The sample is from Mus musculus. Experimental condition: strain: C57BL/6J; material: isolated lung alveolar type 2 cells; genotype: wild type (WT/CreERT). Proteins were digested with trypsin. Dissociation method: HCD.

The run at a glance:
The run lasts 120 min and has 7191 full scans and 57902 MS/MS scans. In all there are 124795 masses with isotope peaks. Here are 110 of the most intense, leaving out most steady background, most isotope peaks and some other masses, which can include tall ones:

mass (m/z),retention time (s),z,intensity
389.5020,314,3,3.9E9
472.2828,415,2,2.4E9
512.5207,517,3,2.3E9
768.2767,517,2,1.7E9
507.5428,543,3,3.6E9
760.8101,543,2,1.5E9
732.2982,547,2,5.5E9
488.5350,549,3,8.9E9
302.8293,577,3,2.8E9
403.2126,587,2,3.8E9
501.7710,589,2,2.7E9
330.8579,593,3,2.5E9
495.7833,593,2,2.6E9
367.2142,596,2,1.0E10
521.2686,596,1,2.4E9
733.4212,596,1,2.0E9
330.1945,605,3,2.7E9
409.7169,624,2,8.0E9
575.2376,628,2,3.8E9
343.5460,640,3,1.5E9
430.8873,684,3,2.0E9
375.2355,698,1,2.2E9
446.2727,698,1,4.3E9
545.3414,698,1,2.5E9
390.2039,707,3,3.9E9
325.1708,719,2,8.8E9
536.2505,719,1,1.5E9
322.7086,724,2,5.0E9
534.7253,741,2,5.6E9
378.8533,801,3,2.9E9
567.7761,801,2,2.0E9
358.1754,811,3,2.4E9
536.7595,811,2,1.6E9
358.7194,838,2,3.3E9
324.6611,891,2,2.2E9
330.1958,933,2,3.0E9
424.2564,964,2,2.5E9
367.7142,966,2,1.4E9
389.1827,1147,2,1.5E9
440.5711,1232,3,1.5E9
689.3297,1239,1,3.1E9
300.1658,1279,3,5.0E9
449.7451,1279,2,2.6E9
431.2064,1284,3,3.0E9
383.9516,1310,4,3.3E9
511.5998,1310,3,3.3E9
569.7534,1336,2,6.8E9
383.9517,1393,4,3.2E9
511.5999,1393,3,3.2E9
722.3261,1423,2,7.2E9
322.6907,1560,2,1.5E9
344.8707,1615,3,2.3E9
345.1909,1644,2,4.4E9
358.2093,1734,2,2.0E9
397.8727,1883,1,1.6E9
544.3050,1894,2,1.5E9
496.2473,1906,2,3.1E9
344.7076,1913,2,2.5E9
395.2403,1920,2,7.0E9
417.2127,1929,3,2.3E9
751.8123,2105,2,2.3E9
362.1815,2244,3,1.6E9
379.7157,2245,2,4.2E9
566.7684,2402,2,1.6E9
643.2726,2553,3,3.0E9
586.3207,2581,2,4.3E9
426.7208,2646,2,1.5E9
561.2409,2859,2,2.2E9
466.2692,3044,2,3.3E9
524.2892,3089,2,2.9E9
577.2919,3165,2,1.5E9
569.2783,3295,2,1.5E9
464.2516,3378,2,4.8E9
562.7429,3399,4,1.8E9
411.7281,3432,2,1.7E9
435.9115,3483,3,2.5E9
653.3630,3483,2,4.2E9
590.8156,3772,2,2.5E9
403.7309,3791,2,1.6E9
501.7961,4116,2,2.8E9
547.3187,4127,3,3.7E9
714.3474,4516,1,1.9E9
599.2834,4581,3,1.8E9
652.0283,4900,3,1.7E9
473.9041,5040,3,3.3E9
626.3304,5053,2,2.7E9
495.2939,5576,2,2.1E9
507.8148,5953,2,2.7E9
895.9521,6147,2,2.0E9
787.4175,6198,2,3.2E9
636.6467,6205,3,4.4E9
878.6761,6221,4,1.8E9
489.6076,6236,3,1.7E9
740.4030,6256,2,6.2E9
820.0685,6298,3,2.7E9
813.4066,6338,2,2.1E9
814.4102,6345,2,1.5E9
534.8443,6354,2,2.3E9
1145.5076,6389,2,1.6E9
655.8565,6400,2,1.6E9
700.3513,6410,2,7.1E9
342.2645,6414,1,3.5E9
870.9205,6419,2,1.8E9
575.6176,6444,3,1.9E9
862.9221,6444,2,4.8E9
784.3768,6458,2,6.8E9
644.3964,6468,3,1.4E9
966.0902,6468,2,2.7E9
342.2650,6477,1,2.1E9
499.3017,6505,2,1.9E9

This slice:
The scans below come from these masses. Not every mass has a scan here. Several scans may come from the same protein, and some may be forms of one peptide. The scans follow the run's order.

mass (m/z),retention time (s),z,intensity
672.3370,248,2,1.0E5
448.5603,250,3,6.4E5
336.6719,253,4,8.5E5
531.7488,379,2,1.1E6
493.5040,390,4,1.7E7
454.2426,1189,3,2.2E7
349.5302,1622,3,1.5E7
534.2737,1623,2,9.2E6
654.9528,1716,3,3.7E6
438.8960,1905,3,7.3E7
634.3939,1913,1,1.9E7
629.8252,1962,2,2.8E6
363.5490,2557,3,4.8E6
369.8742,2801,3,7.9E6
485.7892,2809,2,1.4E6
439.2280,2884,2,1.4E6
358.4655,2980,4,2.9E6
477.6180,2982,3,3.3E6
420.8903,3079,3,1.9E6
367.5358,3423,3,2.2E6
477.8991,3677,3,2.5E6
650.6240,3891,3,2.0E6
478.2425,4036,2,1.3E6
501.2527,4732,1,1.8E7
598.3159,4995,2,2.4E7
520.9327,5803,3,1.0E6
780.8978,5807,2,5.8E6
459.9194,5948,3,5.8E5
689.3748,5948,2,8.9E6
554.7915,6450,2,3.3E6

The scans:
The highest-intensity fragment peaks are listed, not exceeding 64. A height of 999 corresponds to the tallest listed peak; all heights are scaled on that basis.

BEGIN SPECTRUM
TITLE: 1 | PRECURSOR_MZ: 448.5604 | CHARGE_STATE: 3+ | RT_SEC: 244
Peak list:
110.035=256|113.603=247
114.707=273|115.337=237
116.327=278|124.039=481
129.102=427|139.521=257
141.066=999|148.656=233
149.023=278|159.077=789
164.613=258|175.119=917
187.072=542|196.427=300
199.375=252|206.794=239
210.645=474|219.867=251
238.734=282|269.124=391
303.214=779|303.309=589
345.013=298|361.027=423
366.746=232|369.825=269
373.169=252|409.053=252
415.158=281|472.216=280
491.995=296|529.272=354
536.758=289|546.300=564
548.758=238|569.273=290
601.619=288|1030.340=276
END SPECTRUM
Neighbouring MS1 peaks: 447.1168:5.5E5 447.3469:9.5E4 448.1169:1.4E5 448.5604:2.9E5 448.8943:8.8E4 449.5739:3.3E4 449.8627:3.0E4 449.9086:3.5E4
Candidate sequences:
- GEERPTQNEKR, probability 0.99
From: Heterogeneous nuclear ribonucleoprotein M (Hnrnpm, Q9D0E1)
Fragment matches: {"y1": 175.119, "a2": 159.077, "y2": 303.214, "y4": 546.300, "b2": 187.072, "y4-NH3": 529.272, "b5": 569.273, "b4": 472.216}

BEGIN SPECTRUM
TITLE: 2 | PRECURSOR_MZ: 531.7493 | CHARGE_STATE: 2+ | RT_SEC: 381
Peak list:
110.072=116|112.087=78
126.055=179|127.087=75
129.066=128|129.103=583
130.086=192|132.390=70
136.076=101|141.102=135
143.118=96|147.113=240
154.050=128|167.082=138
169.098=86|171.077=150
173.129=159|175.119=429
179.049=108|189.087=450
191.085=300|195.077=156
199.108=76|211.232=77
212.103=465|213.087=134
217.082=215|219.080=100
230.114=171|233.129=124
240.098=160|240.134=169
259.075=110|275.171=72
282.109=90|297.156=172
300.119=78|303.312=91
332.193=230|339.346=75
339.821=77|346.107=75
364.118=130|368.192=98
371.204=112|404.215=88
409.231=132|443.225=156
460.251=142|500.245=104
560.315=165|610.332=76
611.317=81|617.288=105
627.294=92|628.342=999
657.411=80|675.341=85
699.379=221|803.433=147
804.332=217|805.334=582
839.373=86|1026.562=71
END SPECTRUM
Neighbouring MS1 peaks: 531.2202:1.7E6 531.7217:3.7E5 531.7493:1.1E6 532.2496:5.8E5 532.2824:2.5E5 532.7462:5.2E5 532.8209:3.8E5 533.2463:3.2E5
Candidate sequences:
- SEM[Oxidation]APAQGQK, probability 0.99
From: Ribosome-binding protein 1 (Rrbp1, Q99PL5)
Fragment matches: {"y6": 628.342, "y1-H2O": 129.103, "a2": 189.087, "y1": 147.113, "y3": 332.193, "y7": 699.379, "b2": 217.082, "y1-NH3": 130.086, "internal PAQ": 297.156, "internal APA": 240.134, "y4-NH3": 443.225, "y4": 460.251, "b3": 364.118, "internal APAQ": 368.192, "y6-NH3": 611.317, "b3-CH4SO": 300.119, "b3-H2O": 346.107, "y2": 275.171}

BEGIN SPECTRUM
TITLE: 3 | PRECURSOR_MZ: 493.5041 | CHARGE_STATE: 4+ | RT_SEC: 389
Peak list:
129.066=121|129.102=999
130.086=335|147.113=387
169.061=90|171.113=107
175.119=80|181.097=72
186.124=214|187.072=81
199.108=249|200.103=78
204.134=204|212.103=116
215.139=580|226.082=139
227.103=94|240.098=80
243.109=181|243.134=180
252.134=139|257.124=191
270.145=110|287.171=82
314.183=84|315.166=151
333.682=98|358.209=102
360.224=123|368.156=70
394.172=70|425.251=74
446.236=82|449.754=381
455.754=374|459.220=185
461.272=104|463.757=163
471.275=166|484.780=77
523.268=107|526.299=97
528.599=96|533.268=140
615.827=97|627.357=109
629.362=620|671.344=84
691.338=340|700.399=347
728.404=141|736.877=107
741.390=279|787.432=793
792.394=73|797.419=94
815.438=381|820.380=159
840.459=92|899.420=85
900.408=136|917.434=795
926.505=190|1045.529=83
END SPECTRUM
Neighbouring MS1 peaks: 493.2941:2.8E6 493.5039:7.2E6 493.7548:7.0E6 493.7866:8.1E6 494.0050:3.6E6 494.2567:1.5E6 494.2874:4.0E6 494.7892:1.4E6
Candidate sequences:
- IEGAQNQGKKPEGTSNQGK, probability 0.99
From: Ribosome-binding protein 1 (Rrbp1, Q99PL5)
Fragment matches: {"y1-H2O": 129.102, "y9": 917.434, "a2": 215.139, "y1": 147.113, "y7": 691.338, "y1-NH3": 130.086, "y2-H2O": 186.124, "y2": 204.134, "internal GAQ": 257.124, "y9++": 459.220, "b2": 243.134, "y8": 820.380, "y3-NH3": 315.166, "y5": 533.268, "y9-NH3": 900.408, "y10++": 523.268, "y14++": 736.877, "y12++": 615.827, "y9-H2O": 899.420, "y3-H2O": 314.183, "y13-NH3++": 671.344, "y10": 1045.529, "y4": 446.236, "y15-NH3++": 792.394}

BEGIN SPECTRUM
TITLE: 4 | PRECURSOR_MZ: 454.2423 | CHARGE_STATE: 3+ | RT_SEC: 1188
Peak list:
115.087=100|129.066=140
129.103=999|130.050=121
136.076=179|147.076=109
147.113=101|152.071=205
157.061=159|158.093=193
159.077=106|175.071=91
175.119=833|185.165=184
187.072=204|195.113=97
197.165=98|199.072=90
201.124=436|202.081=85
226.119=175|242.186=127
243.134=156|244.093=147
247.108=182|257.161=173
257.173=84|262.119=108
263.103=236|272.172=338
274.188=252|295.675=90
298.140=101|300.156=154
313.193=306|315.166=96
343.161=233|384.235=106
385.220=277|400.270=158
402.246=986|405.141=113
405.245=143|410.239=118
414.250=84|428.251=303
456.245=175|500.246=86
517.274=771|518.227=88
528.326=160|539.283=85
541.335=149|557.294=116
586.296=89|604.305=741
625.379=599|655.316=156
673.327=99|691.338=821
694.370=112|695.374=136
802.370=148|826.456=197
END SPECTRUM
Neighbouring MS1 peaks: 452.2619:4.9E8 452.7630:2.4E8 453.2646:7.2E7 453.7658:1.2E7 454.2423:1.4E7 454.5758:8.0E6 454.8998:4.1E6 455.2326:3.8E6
Candidate sequences:
- LKGELESSDQVR, probability 0.98
From: Ribosome-binding protein 1 (Rrbp1, Q99PL5)
Fragment matches: {"y3": 402.246, "y1": 175.119, "y6": 691.338, "y4": 517.274, "y5": 604.305, "b4": 428.251, "y3-NH3": 385.220, "y2": 274.188, "internal DQV": 343.161, "internal GE": 187.072, "y1-NH3": 158.093, "y2-NH3": 257.161, "internal SS-H2O": 157.061, "internal EL": 243.134, "internal GEL": 300.156, "b5": 541.335, "y7-H2O": 802.370, "internal DQ": 244.093, "b2": 242.186, "b4-H2O": 410.239, "internal SS-CO": 147.076, "internal GE-CO": 159.077, "y3-H2O": 384.235, "y6-H2O": 673.327, "internal KGE": 315.166, "internal SS": 175.071, "y5-H2O": 586.296, "y4-NH3": 500.246}

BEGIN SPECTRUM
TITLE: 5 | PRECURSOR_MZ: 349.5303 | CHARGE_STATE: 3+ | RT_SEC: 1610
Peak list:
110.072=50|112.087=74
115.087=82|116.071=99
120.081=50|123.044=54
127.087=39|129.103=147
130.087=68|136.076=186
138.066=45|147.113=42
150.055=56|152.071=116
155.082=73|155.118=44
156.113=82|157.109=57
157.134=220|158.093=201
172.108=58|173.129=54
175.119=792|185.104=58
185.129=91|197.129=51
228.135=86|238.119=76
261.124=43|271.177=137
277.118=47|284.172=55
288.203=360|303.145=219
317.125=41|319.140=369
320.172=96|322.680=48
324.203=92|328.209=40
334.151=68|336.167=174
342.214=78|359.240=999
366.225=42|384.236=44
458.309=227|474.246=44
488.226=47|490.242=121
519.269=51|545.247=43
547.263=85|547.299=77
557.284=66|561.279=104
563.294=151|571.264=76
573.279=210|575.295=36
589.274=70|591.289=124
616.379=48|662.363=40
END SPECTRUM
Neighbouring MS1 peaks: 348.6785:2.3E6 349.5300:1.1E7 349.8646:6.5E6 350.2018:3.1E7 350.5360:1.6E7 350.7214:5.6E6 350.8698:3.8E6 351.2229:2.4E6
Candidate sequences:
- VMAEGTAVLR, probability 0.85
- something unlisted, probability 0.15
From: MOB-like protein phocein (Mob4, Q6PEB6)
Fragment matches: {"y1": 175.119, "y2": 288.203, "y4": 458.309, "y1-NH3": 158.093, "y2-NH3": 271.177, "imm R-NH3": 112.087, "y1-H2O": 157.109, "y6": 616.379}

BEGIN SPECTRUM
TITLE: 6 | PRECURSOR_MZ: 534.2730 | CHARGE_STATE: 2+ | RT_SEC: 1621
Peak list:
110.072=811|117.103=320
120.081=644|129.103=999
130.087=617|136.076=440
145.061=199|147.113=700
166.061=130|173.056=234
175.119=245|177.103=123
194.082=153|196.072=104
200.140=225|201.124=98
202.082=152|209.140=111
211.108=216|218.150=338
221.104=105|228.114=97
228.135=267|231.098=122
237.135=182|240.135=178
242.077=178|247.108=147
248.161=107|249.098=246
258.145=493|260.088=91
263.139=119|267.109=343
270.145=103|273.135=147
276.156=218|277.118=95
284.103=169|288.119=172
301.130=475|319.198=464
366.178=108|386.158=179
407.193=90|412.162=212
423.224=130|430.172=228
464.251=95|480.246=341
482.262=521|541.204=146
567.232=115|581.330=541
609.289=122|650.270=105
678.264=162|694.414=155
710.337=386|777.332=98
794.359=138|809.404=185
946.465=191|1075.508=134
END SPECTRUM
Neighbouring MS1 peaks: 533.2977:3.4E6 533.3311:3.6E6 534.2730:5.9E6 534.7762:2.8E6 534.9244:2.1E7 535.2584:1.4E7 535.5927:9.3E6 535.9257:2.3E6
Candidate sequences:
- DGSNIVYTAK, probability 0.99
From: DnaJ homolog subfamily B member 4 (Dnajb4, Q9D832)
Fragment matches: {"y1-H2O": 129.103, "y1": 147.113, "y1-NH3": 130.087, "y5": 581.330, "y4": 482.262, "y3": 319.198, "imm Y": 136.076, "y2": 218.150, "b2": 173.056, "y2-H2O": 200.140, "a2": 145.061, "b3-H2O": 242.077, "y6": 694.414, "y2-NH3": 201.124, "y4-H2O": 464.251, "b3": 260.088}

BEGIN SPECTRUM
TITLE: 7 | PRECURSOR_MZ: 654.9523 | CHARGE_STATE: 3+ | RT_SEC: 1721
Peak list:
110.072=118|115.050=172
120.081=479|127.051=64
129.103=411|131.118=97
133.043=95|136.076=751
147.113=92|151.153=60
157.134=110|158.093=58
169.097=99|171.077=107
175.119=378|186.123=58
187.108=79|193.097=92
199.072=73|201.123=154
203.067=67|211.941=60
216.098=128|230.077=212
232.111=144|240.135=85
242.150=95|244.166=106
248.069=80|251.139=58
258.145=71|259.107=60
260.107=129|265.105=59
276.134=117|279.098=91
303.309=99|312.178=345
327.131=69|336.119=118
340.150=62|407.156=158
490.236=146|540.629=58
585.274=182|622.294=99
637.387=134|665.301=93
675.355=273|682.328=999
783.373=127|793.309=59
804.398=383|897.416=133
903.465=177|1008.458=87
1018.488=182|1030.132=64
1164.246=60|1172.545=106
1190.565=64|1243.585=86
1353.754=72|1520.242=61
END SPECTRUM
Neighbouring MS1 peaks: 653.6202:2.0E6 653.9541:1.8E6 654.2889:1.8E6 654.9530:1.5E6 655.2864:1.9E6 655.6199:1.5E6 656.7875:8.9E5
Candidate sequences:
- GGDSGSC[Carbamidomethyl]VAFQNTPGSEHR, probability 0.99
From: Lamina-associated polypeptide 2, isoforms alpha/zeta (Tmpo, Q61033)
Fragment matches: {"y6": 682.328, "imm F": 120.081, "y1": 175.119, "y2": 312.178, "b3": 230.077, "y5": 585.274, "b2": 115.050, "y8": 897.416, "y7": 783.373, "imm H": 110.072, "y10": 1172.545, "y11++": 622.294, "imm C(cam)": 133.043, "y6-NH3": 665.301, "y9-NH3": 1008.458, "y11": 1243.585, "y1-NH3": 158.093}

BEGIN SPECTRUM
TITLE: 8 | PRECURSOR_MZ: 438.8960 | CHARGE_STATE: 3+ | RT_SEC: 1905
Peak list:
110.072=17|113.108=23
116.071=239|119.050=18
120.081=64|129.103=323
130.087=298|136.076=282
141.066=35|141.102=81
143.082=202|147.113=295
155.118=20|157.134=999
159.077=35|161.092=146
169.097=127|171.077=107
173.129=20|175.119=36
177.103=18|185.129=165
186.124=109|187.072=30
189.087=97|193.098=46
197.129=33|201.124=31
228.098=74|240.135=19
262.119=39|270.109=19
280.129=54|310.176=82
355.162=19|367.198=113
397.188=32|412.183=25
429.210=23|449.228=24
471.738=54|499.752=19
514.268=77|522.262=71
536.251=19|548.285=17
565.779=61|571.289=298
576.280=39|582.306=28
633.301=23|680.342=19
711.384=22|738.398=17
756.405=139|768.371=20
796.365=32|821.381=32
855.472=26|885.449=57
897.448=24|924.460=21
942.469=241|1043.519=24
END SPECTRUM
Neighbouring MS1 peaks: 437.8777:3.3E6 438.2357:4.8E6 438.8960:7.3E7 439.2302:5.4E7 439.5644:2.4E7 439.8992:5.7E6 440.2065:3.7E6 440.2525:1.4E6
Candidate sequences:
- AISGLEQDQPTR, probability 0.35
- GGRKNTNEFYK isolated at M+1, probability 0.15
- something unlisted, probability 0.50
Different peptides fit this precursor.
From: Zinc finger protein ZPR1 (Zpr1, Q62384), if the peptide is right
Fragment matches for the leading candidate: {"a2": 157.134, "b9": 942.469, "b2": 185.129, "y9++": 522.262, "y10++": 565.779, "y1": 175.119, "y9": 1043.519, "b9-H2O": 924.460}

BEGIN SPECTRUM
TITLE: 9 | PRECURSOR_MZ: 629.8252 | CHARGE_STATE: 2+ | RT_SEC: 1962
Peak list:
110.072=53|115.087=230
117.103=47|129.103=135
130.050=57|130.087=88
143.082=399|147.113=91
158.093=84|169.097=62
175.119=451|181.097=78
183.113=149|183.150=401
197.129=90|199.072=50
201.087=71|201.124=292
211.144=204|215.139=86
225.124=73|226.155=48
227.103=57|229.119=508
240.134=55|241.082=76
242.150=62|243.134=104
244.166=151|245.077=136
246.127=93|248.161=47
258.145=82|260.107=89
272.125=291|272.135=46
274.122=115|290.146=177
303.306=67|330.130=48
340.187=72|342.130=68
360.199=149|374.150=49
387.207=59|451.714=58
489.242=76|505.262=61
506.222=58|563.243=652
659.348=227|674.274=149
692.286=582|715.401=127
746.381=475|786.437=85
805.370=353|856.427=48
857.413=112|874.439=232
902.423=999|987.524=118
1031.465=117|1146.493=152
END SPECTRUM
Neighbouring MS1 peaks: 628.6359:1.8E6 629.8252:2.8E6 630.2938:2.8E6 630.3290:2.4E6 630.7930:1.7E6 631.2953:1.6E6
Candidate sequences:
- AAELQSGLEANR, probability 0.99
From: Centrosomal protein of 57 kDa (Cep57, Q8CEE0)
Fragment matches: {"y7": 746.381, "y1": 175.119, "b2": 143.082, "b3": 272.125, "y8": 874.439, "a2": 115.087, "y6": 659.348, "y3": 360.199, "y9": 987.524, "y8-NH3": 857.413, "y1-NH3": 158.093, "internal SGL": 258.145, "y4": 489.242, "internal SGL-H2O": 240.134, "y8-H2O": 856.427, "y2-NH3": 272.135}
Likely also present: IDEPLEGSEDR, charge 2, m/z 630.29; its peaks: b2 229.119, y2 290.146, y4 506.222, y5 563.243, y6 692.286, y7 805.370, y8 902.423, y9 1031.465, y10 1146.493

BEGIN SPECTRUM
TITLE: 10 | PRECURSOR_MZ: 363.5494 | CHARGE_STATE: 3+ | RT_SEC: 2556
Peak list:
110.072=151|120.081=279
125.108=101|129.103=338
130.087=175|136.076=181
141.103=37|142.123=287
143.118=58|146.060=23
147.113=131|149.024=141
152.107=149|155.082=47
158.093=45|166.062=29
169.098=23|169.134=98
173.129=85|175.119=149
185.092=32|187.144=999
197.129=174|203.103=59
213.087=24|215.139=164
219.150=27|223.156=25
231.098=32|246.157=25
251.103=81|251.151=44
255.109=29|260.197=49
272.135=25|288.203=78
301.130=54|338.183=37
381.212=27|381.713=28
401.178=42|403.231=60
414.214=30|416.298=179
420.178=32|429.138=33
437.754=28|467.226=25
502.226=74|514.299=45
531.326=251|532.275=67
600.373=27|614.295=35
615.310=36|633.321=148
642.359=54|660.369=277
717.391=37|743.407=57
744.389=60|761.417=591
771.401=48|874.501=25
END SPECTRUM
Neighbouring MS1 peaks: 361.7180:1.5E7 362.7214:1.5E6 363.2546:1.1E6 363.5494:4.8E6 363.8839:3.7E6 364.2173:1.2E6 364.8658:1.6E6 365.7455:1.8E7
Candidate sequences:
- LTLTEDRLK, probability 0.99
From: POC1 centriolar protein homolog A (Poc1a, Q8JZX3)
Fragment matches: {"a2": 187.144, "y6": 761.417, "y1-H2O": 129.103, "y5": 660.369, "y4": 531.326, "y3": 416.298, "y1-NH3": 130.087, "b2-H2O": 197.129, "b2": 215.139, "y1": 147.113, "internal TEDR": 502.226, "y6-NH3": 744.389, "internal TE-CO": 203.103, "y6-H2O": 743.407, "y5-H2O": 642.359, "y2": 260.197, "y4-NH3": 514.299, "internal EDR": 401.178, "internal TE": 231.098, "y7++": 437.754, "y6++": 381.212, "y7": 874.501, "internal DR": 272.135, "internal TE-H2O": 213.087}

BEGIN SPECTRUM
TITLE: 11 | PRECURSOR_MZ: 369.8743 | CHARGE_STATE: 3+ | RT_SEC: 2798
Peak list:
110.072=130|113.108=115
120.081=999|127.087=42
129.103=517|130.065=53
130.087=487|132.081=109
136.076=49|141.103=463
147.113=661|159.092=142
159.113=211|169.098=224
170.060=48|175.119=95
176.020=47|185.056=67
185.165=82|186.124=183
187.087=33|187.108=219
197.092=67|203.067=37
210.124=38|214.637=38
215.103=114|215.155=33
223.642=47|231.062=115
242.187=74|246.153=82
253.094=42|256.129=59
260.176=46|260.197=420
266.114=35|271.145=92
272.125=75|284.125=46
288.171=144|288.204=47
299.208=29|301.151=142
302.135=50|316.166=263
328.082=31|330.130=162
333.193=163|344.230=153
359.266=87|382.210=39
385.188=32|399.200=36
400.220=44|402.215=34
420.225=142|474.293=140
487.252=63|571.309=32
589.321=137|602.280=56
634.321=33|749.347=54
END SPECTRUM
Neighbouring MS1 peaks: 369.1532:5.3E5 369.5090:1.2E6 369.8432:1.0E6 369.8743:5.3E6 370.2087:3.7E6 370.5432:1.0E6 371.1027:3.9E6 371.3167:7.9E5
Candidate sequences: unassigned

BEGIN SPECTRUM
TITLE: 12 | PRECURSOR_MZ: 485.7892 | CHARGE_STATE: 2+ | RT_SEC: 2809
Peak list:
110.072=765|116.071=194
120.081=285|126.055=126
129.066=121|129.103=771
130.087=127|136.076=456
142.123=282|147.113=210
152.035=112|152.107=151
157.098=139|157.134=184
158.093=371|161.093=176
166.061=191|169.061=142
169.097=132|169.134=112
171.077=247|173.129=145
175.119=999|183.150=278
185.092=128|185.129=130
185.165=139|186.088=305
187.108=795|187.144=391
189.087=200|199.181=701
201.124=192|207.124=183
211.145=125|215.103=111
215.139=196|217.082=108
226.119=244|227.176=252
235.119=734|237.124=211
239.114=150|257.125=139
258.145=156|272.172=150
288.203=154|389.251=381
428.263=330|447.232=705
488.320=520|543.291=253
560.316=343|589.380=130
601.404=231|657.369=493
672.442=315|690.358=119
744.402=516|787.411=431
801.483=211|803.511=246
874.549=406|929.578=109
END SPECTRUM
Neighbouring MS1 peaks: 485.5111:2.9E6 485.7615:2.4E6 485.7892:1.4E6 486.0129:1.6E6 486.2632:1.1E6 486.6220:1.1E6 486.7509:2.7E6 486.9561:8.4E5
Candidate sequences:
- LLSPIASNR, probability 0.99
From: Ribonucleoprotein PTB-binding 1 (Raver1, Q9CW46)
Fragment matches: {"y1": 175.119, "y4": 447.232, "a2": 199.181, "y7": 744.402, "y6": 657.369, "y1-NH3": 158.093, "y5": 560.316, "y5-NH3": 543.291, "b2": 227.176}
Likely also present: LTSEPHTEDKEALVTIR, charge 4, m/z 485.51; its peaks: b2 215.139, y2 288.203, y3 389.251, y4 488.320, y5 601.404, y6 672.442, y7 801.483, y8 929.578

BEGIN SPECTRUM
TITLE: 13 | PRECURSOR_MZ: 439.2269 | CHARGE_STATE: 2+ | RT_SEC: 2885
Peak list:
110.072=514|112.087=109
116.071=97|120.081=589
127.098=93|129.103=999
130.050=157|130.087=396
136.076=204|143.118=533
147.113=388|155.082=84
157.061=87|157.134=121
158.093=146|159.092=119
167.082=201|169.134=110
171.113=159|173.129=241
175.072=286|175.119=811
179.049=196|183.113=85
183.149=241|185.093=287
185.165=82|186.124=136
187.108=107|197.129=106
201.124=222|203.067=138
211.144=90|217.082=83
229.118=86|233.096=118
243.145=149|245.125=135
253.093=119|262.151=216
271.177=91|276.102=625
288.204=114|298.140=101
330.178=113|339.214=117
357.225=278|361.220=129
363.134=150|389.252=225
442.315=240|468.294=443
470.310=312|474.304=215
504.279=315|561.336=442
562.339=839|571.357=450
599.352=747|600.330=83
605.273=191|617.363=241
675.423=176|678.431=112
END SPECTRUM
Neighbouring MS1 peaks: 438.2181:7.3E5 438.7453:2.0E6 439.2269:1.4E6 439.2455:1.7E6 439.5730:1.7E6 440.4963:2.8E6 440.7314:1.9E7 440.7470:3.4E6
Candidate sequences:
- EMLDTIR, probability 0.98
From: Molybdenum cofactor biosynthesis protein 1 (Mocs1, Q5RKZ7)
Fragment matches: {"y1": 175.119, "y5-H2O": 599.352, "y4": 504.279, "y5": 617.363, "y3": 389.252, "y1-NH3": 158.093, "a2": 233.096, "y2": 288.204, "imm R-NH3": 112.087, "y2-NH3": 271.177}

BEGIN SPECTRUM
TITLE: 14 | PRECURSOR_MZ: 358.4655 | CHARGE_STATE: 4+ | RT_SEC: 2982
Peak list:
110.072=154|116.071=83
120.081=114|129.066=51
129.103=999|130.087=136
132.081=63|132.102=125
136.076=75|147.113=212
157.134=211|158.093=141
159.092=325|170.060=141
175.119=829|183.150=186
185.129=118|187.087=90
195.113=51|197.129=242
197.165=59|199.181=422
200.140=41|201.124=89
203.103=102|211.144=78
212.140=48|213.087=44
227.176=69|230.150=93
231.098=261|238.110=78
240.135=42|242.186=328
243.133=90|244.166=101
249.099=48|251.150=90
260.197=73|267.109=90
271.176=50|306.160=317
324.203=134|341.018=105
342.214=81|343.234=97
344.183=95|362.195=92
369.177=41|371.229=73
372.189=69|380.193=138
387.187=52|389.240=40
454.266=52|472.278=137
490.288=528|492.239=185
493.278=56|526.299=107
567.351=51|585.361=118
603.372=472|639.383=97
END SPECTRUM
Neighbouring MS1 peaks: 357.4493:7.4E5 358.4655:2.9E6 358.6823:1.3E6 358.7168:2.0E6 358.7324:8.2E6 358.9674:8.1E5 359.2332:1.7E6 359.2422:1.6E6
Candidate sequences:
- LKQDPPIIHELK, probability 0.90
From: DnaJ homolog subfamily B member 4 (Dnajb4, Q9D832)
Fragment matches: {"y1-H2O": 129.103, "b2": 242.186, "y1": 147.113, "imm H": 110.072, "y1-NH3": 130.087, "y4": 526.299, "y5": 639.383, "y3-H2O": 371.229, "y2": 260.197, "y3": 389.240}

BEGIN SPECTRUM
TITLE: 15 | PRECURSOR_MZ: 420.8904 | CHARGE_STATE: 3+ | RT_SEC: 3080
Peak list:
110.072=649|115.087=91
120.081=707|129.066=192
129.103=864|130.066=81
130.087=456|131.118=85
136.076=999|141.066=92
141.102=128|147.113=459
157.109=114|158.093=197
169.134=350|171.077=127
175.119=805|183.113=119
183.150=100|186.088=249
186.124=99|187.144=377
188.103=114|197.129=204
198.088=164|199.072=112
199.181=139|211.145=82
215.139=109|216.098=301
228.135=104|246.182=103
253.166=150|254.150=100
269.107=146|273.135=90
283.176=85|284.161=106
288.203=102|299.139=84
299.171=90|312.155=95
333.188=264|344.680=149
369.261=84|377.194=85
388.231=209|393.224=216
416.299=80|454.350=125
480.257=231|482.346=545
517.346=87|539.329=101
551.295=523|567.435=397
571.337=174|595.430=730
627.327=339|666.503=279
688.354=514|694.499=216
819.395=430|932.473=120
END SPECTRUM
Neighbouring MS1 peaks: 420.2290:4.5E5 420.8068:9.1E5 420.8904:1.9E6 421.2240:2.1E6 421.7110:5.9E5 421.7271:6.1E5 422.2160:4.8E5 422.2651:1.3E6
Candidate sequences:
- INTLMHYNVR, probability 0.99
From: Plexin-B2 (Plxnb2, B2RXS4)
Fragment matches: {"imm Y": 136.076, "y1": 175.119, "imm H": 110.072, "y4": 551.295, "y5": 688.354, "y6": 819.395, "y3": 388.231, "y1-NH3": 158.093, "y5++": 344.680, "y7": 932.473, "y1-H2O": 157.109, "b2": 228.135, "b3-NH3": 312.155}

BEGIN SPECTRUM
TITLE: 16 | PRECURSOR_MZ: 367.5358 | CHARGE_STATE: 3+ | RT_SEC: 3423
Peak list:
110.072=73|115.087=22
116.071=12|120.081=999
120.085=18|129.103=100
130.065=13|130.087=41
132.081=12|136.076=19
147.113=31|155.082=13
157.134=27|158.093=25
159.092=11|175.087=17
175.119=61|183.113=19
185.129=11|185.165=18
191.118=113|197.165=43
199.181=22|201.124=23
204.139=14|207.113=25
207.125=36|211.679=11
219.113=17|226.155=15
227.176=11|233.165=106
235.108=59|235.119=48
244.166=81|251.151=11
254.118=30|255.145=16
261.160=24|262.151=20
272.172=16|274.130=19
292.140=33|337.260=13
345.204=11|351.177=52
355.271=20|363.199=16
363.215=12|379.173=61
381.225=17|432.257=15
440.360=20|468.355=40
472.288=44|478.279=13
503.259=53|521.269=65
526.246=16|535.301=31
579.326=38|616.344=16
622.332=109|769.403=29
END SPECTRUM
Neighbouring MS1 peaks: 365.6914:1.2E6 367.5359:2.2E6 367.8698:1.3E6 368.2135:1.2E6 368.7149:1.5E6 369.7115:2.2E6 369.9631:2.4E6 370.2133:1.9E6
Candidate sequences:
- FLAFSGPHPK, probability 0.99
From: Dual specificity protein phosphatase CDC14A (Cdc14a, Q6GQT0)
Fragment matches: {"imm F": 120.081, "y3++": 191.118, "y6": 622.332, "a2": 233.165, "y1-H2O": 129.103, "y2": 244.166, "imm H": 110.072, "internal SGPH": 379.173, "internal FS": 235.108, "internal PH": 235.119, "y1-NH3": 130.087, "internal PH-CO": 207.125, "internal GPH": 292.140, "y5": 535.301, "y1": 147.113, "y7": 769.403, "internal LA-CO": 157.134, "internal FS-CO": 207.113, "b2": 261.160, "y3": 381.225, "internal AF": 219.113, "y2-H2O": 226.155, "y4": 478.279, "internal GP": 155.082, "y3-H2O": 363.215, "internal LA": 185.129}

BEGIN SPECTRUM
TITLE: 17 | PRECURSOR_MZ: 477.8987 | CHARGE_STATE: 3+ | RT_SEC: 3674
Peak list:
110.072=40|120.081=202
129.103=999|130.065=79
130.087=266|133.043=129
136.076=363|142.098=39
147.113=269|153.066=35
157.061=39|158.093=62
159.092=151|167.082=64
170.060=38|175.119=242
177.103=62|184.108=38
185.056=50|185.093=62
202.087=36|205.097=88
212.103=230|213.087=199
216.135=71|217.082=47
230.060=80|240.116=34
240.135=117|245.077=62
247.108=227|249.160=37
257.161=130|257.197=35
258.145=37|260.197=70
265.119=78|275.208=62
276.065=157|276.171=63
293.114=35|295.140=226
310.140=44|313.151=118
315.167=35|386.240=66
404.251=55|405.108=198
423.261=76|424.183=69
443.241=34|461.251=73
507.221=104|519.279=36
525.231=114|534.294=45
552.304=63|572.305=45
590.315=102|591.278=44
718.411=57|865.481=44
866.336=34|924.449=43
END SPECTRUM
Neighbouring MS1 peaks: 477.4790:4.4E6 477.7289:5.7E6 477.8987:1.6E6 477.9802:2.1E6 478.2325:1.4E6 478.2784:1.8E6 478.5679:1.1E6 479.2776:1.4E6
Candidate sequences:
- EYSKEGWEYLK, probability 0.99
From: MICOS complex subunit MIC13 (Micos13, Q8R404)
Fragment matches: {"y1-H2O": 129.103, "imm Y": 136.076, "y1": 147.113, "y1-NH3": 130.087, "imm W": 159.092, "a2": 265.119, "y3": 423.261, "y2": 260.197, "y4": 552.304, "y4-H2O": 534.294, "b5-H2O++": 310.140, "y7": 924.449, "b2": 293.114, "internal KEG": 315.167}

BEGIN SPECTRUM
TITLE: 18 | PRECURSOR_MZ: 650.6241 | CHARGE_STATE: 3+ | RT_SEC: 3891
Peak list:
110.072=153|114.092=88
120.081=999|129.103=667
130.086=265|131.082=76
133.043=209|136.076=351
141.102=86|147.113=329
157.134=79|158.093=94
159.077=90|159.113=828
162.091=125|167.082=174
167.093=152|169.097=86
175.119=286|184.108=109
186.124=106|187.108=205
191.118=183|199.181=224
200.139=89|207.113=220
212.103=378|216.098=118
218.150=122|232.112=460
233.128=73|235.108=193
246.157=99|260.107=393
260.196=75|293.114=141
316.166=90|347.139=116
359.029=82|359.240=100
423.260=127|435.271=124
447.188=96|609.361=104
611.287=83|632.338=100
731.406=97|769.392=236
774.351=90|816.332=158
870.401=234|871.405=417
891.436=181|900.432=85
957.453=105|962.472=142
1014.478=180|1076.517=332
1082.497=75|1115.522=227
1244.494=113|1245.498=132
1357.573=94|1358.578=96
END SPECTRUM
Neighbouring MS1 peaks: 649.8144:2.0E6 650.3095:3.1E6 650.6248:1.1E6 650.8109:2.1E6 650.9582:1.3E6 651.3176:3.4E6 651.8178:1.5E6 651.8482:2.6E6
Candidate sequences:
- FSVC[Carbamidomethyl]VLGDQQH[Carbamidomethyl]C[Carbamidomethyl]DEAK, probability 0.30
- FSVC[Carbamidomethyl]VLGDQQHC[Carbamidomethyl]DE[Carbamidomethyl]AK, probability 0.05
- something unlisted, probability 0.65
These differ only in where the modification sits.
From: a variant or close relative of Large ribosomal subunit protein uL1 (Rpl10a, P53026), if the peptide is right
Fragment matches for the leading candidate: {"imm F": 120.081, "y1-H2O": 129.103, "y1": 147.113, "y1-NH3": 130.086, "a2": 207.113, "imm C(cam)": 133.043, "b2": 235.108, "y6": 816.332, "imm H": 110.072, "y10 13C": 1245.498, "y2": 218.150, "internal SVC[Carbamidomethyl]": 347.139, "y10": 1244.494, "y11 13C": 1358.578, "y11": 1357.573, "b3-H2O": 316.166, "y2-H2O": 200.139}

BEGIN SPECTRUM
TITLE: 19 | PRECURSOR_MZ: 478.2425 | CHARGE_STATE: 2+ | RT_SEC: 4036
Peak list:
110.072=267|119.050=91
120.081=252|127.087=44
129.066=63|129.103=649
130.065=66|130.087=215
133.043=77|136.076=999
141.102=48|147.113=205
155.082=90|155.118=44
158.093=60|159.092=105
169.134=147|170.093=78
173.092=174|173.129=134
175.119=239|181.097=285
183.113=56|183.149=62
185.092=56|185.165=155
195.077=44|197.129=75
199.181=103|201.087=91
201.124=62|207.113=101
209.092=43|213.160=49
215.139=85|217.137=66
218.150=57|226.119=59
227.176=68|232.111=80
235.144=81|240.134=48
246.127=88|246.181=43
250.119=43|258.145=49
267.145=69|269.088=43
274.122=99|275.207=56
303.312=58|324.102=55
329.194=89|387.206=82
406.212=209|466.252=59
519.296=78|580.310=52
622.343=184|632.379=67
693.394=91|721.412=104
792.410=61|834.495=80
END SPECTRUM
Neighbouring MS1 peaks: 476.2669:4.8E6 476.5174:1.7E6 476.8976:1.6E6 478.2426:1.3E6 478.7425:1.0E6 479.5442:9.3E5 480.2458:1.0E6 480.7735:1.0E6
Candidate sequences:
- YC[Carbamidomethyl]LIC[Carbamidomethyl]VK, probability 0.99
From: Lysine-specific demethylase PHF2 (Phf2, Q9WTU0)
Fragment matches: {"imm Y": 136.076, "y1-H2O": 129.103, "y1-NH3": 130.087, "y3": 406.212, "y1": 147.113, "internal C[Carbamidomethyl]LI": 387.206, "y4": 519.296, "imm C(cam)": 133.043, "y5": 632.379, "y6": 792.410, "b2": 324.102, "y2": 246.181}
Likely also present: AGNNMLLVGVHGPR, charge 3, m/z 478.93; its peaks: b2 129.066, y1 175.119, y3 329.194, y4 466.252, y6 622.343, y7 721.412, y8 834.495

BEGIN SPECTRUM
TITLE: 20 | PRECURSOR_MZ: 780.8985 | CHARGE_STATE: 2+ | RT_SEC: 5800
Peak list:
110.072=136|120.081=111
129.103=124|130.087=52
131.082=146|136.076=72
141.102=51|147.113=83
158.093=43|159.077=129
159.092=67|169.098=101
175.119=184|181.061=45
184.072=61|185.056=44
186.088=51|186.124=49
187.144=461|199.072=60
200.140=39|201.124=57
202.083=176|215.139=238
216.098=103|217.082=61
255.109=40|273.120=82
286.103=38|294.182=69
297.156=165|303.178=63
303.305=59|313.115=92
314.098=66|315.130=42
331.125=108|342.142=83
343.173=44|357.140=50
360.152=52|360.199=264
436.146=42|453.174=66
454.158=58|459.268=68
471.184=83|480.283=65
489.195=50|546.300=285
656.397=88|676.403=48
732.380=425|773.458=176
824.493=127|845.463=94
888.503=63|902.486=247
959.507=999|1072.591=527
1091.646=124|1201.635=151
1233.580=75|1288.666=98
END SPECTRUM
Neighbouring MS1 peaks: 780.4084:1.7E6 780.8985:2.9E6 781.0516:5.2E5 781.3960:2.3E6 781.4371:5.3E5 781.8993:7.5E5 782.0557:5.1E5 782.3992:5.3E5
Candidate sequences:
- SANSELGGIWSVGQR, probability 0.99
From: COP9 signalosome complex subunit 8 (Cops8, Q8VBV7)
Fragment matches: {"y9": 959.507, "y10": 1072.591, "y6": 732.380, "y5": 546.300, "y3": 360.199, "y8": 902.486, "y1": 175.119, "internal NS": 202.083, "y11": 1201.635, "a2": 131.082, "b2": 159.077, "internal NSE": 331.125, "y12": 1288.666, "y7": 845.463, "internal NSE-H2O": 313.115, "b5-H2O": 471.184, "b4-H2O": 342.142, "b3": 273.120, "y4": 459.268, "imm W": 159.092, "y2": 303.178, "internal SE": 217.082, "internal NS-H2O": 184.072, "internal SE-H2O": 199.072, "b4": 360.152, "internal AN": 186.088, "b5": 489.195, "y3-NH3": 343.173, "y1-NH3": 158.093, "b3-H2O": 255.109}

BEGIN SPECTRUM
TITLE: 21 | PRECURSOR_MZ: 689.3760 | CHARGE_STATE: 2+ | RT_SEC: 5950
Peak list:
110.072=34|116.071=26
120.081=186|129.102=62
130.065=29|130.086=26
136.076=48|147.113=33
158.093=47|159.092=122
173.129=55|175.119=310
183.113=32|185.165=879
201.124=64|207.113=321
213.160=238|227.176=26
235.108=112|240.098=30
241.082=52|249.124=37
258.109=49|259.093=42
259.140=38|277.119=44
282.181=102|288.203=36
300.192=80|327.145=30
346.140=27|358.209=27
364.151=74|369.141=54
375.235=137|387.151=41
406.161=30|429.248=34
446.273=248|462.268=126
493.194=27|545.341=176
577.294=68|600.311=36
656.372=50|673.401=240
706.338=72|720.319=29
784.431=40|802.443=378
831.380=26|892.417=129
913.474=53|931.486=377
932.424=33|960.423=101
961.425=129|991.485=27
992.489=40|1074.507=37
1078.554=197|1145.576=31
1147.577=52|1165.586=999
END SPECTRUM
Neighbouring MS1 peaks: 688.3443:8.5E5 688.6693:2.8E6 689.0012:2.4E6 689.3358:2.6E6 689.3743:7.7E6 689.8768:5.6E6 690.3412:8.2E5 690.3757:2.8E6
Candidate sequences:
- VISFEEQVASIR, probability 0.99
From: COP9 signalosome complex subunit 4 (Cops4, O88544)
Fragment matches: {"y10": 1165.586, "a2": 185.165, "y7": 802.443, "y8": 931.486, "internal SF-CO": 207.113, "y1": 175.119, "y4": 446.273, "y6": 673.401, "b2": 213.160, "y9": 1078.554, "imm F": 120.081, "y5": 545.341, "y3": 375.235, "internal SF": 235.108, "b3-H2O": 282.181, "b3": 300.192, "internal SFE": 364.151, "internal IS": 201.124, "internal IS-CO": 173.129, "internal EEQ-H2O": 369.141, "y8-H2O": 913.474, "y10-H2O": 1147.577, "internal EE-H2O": 241.082, "y6-NH3": 656.372, "internal EQ": 258.109, "y1-NH3": 158.093, "internal FE": 277.119, "internal EE": 259.093, "internal EEQ": 387.151, "y7-H2O": 784.431, "internal FE-CO": 249.124, "y2": 288.203, "b4-H2O": 429.248, "internal IS-H2O": 183.113, "internal EQ-H2O": 240.098, "internal FEE": 406.161, "internal SFEE": 493.194, "internal SFE-H2O": 346.140, "y3-NH3": 358.209}

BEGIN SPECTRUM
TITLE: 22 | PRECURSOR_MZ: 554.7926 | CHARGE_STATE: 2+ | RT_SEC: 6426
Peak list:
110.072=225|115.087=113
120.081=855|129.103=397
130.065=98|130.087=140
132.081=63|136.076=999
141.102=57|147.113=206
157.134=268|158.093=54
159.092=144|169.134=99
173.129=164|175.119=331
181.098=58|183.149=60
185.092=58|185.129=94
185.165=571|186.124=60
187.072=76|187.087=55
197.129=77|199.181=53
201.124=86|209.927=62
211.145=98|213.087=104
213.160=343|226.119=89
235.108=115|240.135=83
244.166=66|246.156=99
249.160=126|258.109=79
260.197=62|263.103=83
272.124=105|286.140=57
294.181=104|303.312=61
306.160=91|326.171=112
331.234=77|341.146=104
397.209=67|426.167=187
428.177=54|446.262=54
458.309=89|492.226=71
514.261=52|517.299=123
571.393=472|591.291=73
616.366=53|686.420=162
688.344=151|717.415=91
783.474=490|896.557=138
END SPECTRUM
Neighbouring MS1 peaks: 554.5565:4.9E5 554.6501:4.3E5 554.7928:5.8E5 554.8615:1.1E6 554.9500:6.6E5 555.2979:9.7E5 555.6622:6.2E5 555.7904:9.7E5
Candidate sequences: unassigned

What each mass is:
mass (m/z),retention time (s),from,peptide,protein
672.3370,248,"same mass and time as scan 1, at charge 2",GEERPTQNEKR,Hnrnpm
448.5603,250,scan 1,GEERPTQNEKR,Hnrnpm
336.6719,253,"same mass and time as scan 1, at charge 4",GEERPTQNEKR,Hnrnpm
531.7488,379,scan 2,SEM[Oxidation]APAQGQK,Rrbp1
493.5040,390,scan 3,IEGAQNQGKKPEGTSNQGK,Rrbp1
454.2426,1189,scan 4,LKGELESSDQVR,Rrbp1
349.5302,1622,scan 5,VMAEGTAVLR,Mob4
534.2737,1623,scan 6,DGSNIVYTAK,Dnajb4
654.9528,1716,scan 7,GGDSGSC[Carbamidomethyl]VAFQNTPGSEHR,Tmpo
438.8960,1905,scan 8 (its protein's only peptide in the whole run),AISGLEQDQPTR (only a guess),"Zpr1, if the peptide is right (rests on one peptide)"
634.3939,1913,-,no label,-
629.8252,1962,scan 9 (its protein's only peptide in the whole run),AAELQSGLEANR,Cep57 (rests on one peptide)
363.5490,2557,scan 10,LTLTEDRLK,Poc1a
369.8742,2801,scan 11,no label,-
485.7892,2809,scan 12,LLSPIASNR,Raver1
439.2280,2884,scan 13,EMLDTIR,Mocs1
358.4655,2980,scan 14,LKQDPPIIHELK,Dnajb4
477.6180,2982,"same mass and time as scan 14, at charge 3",LKQDPPIIHELK,Dnajb4
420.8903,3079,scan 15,INTLMHYNVR,Plxnb2
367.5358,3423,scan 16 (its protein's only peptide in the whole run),FLAFSGPHPK,Cdc14a (rests on one peptide)
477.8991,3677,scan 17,EYSKEGWEYLK,Micos13
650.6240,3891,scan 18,FSVC[Carbamidomethyl]VLGDQQH[Carbamidomethyl]C[Carbamidomethyl]DEAK (only a guess),"a variant or close relative of Rpl10a, if the peptide is right"
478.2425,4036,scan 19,YC[Carbamidomethyl]LIC[Carbamidomethyl]VK,Phf2
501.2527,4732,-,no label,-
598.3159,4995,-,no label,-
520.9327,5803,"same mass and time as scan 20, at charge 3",SANSELGGIWSVGQR,Cops8
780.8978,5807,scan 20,SANSELGGIWSVGQR,Cops8
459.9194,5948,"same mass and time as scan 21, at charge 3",VISFEEQVASIR,Cops4
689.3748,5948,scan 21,VISFEEQVASIR,Cops4
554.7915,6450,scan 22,no label,-

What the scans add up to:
- Scans 2, 3 and 4: 3 peptides of Ribosome-binding protein 1 (Rrbp1, Q99PL5). These scans cover residues 432-450, 803-812 and 1383-1394 of its 1605 residues.
- Scans 6 and 14: 2 peptides of DnaJ homolog subfamily B member 4 (Dnajb4, Q9D832). These scans cover residues 154-165 and 246-255 of its 337 residues.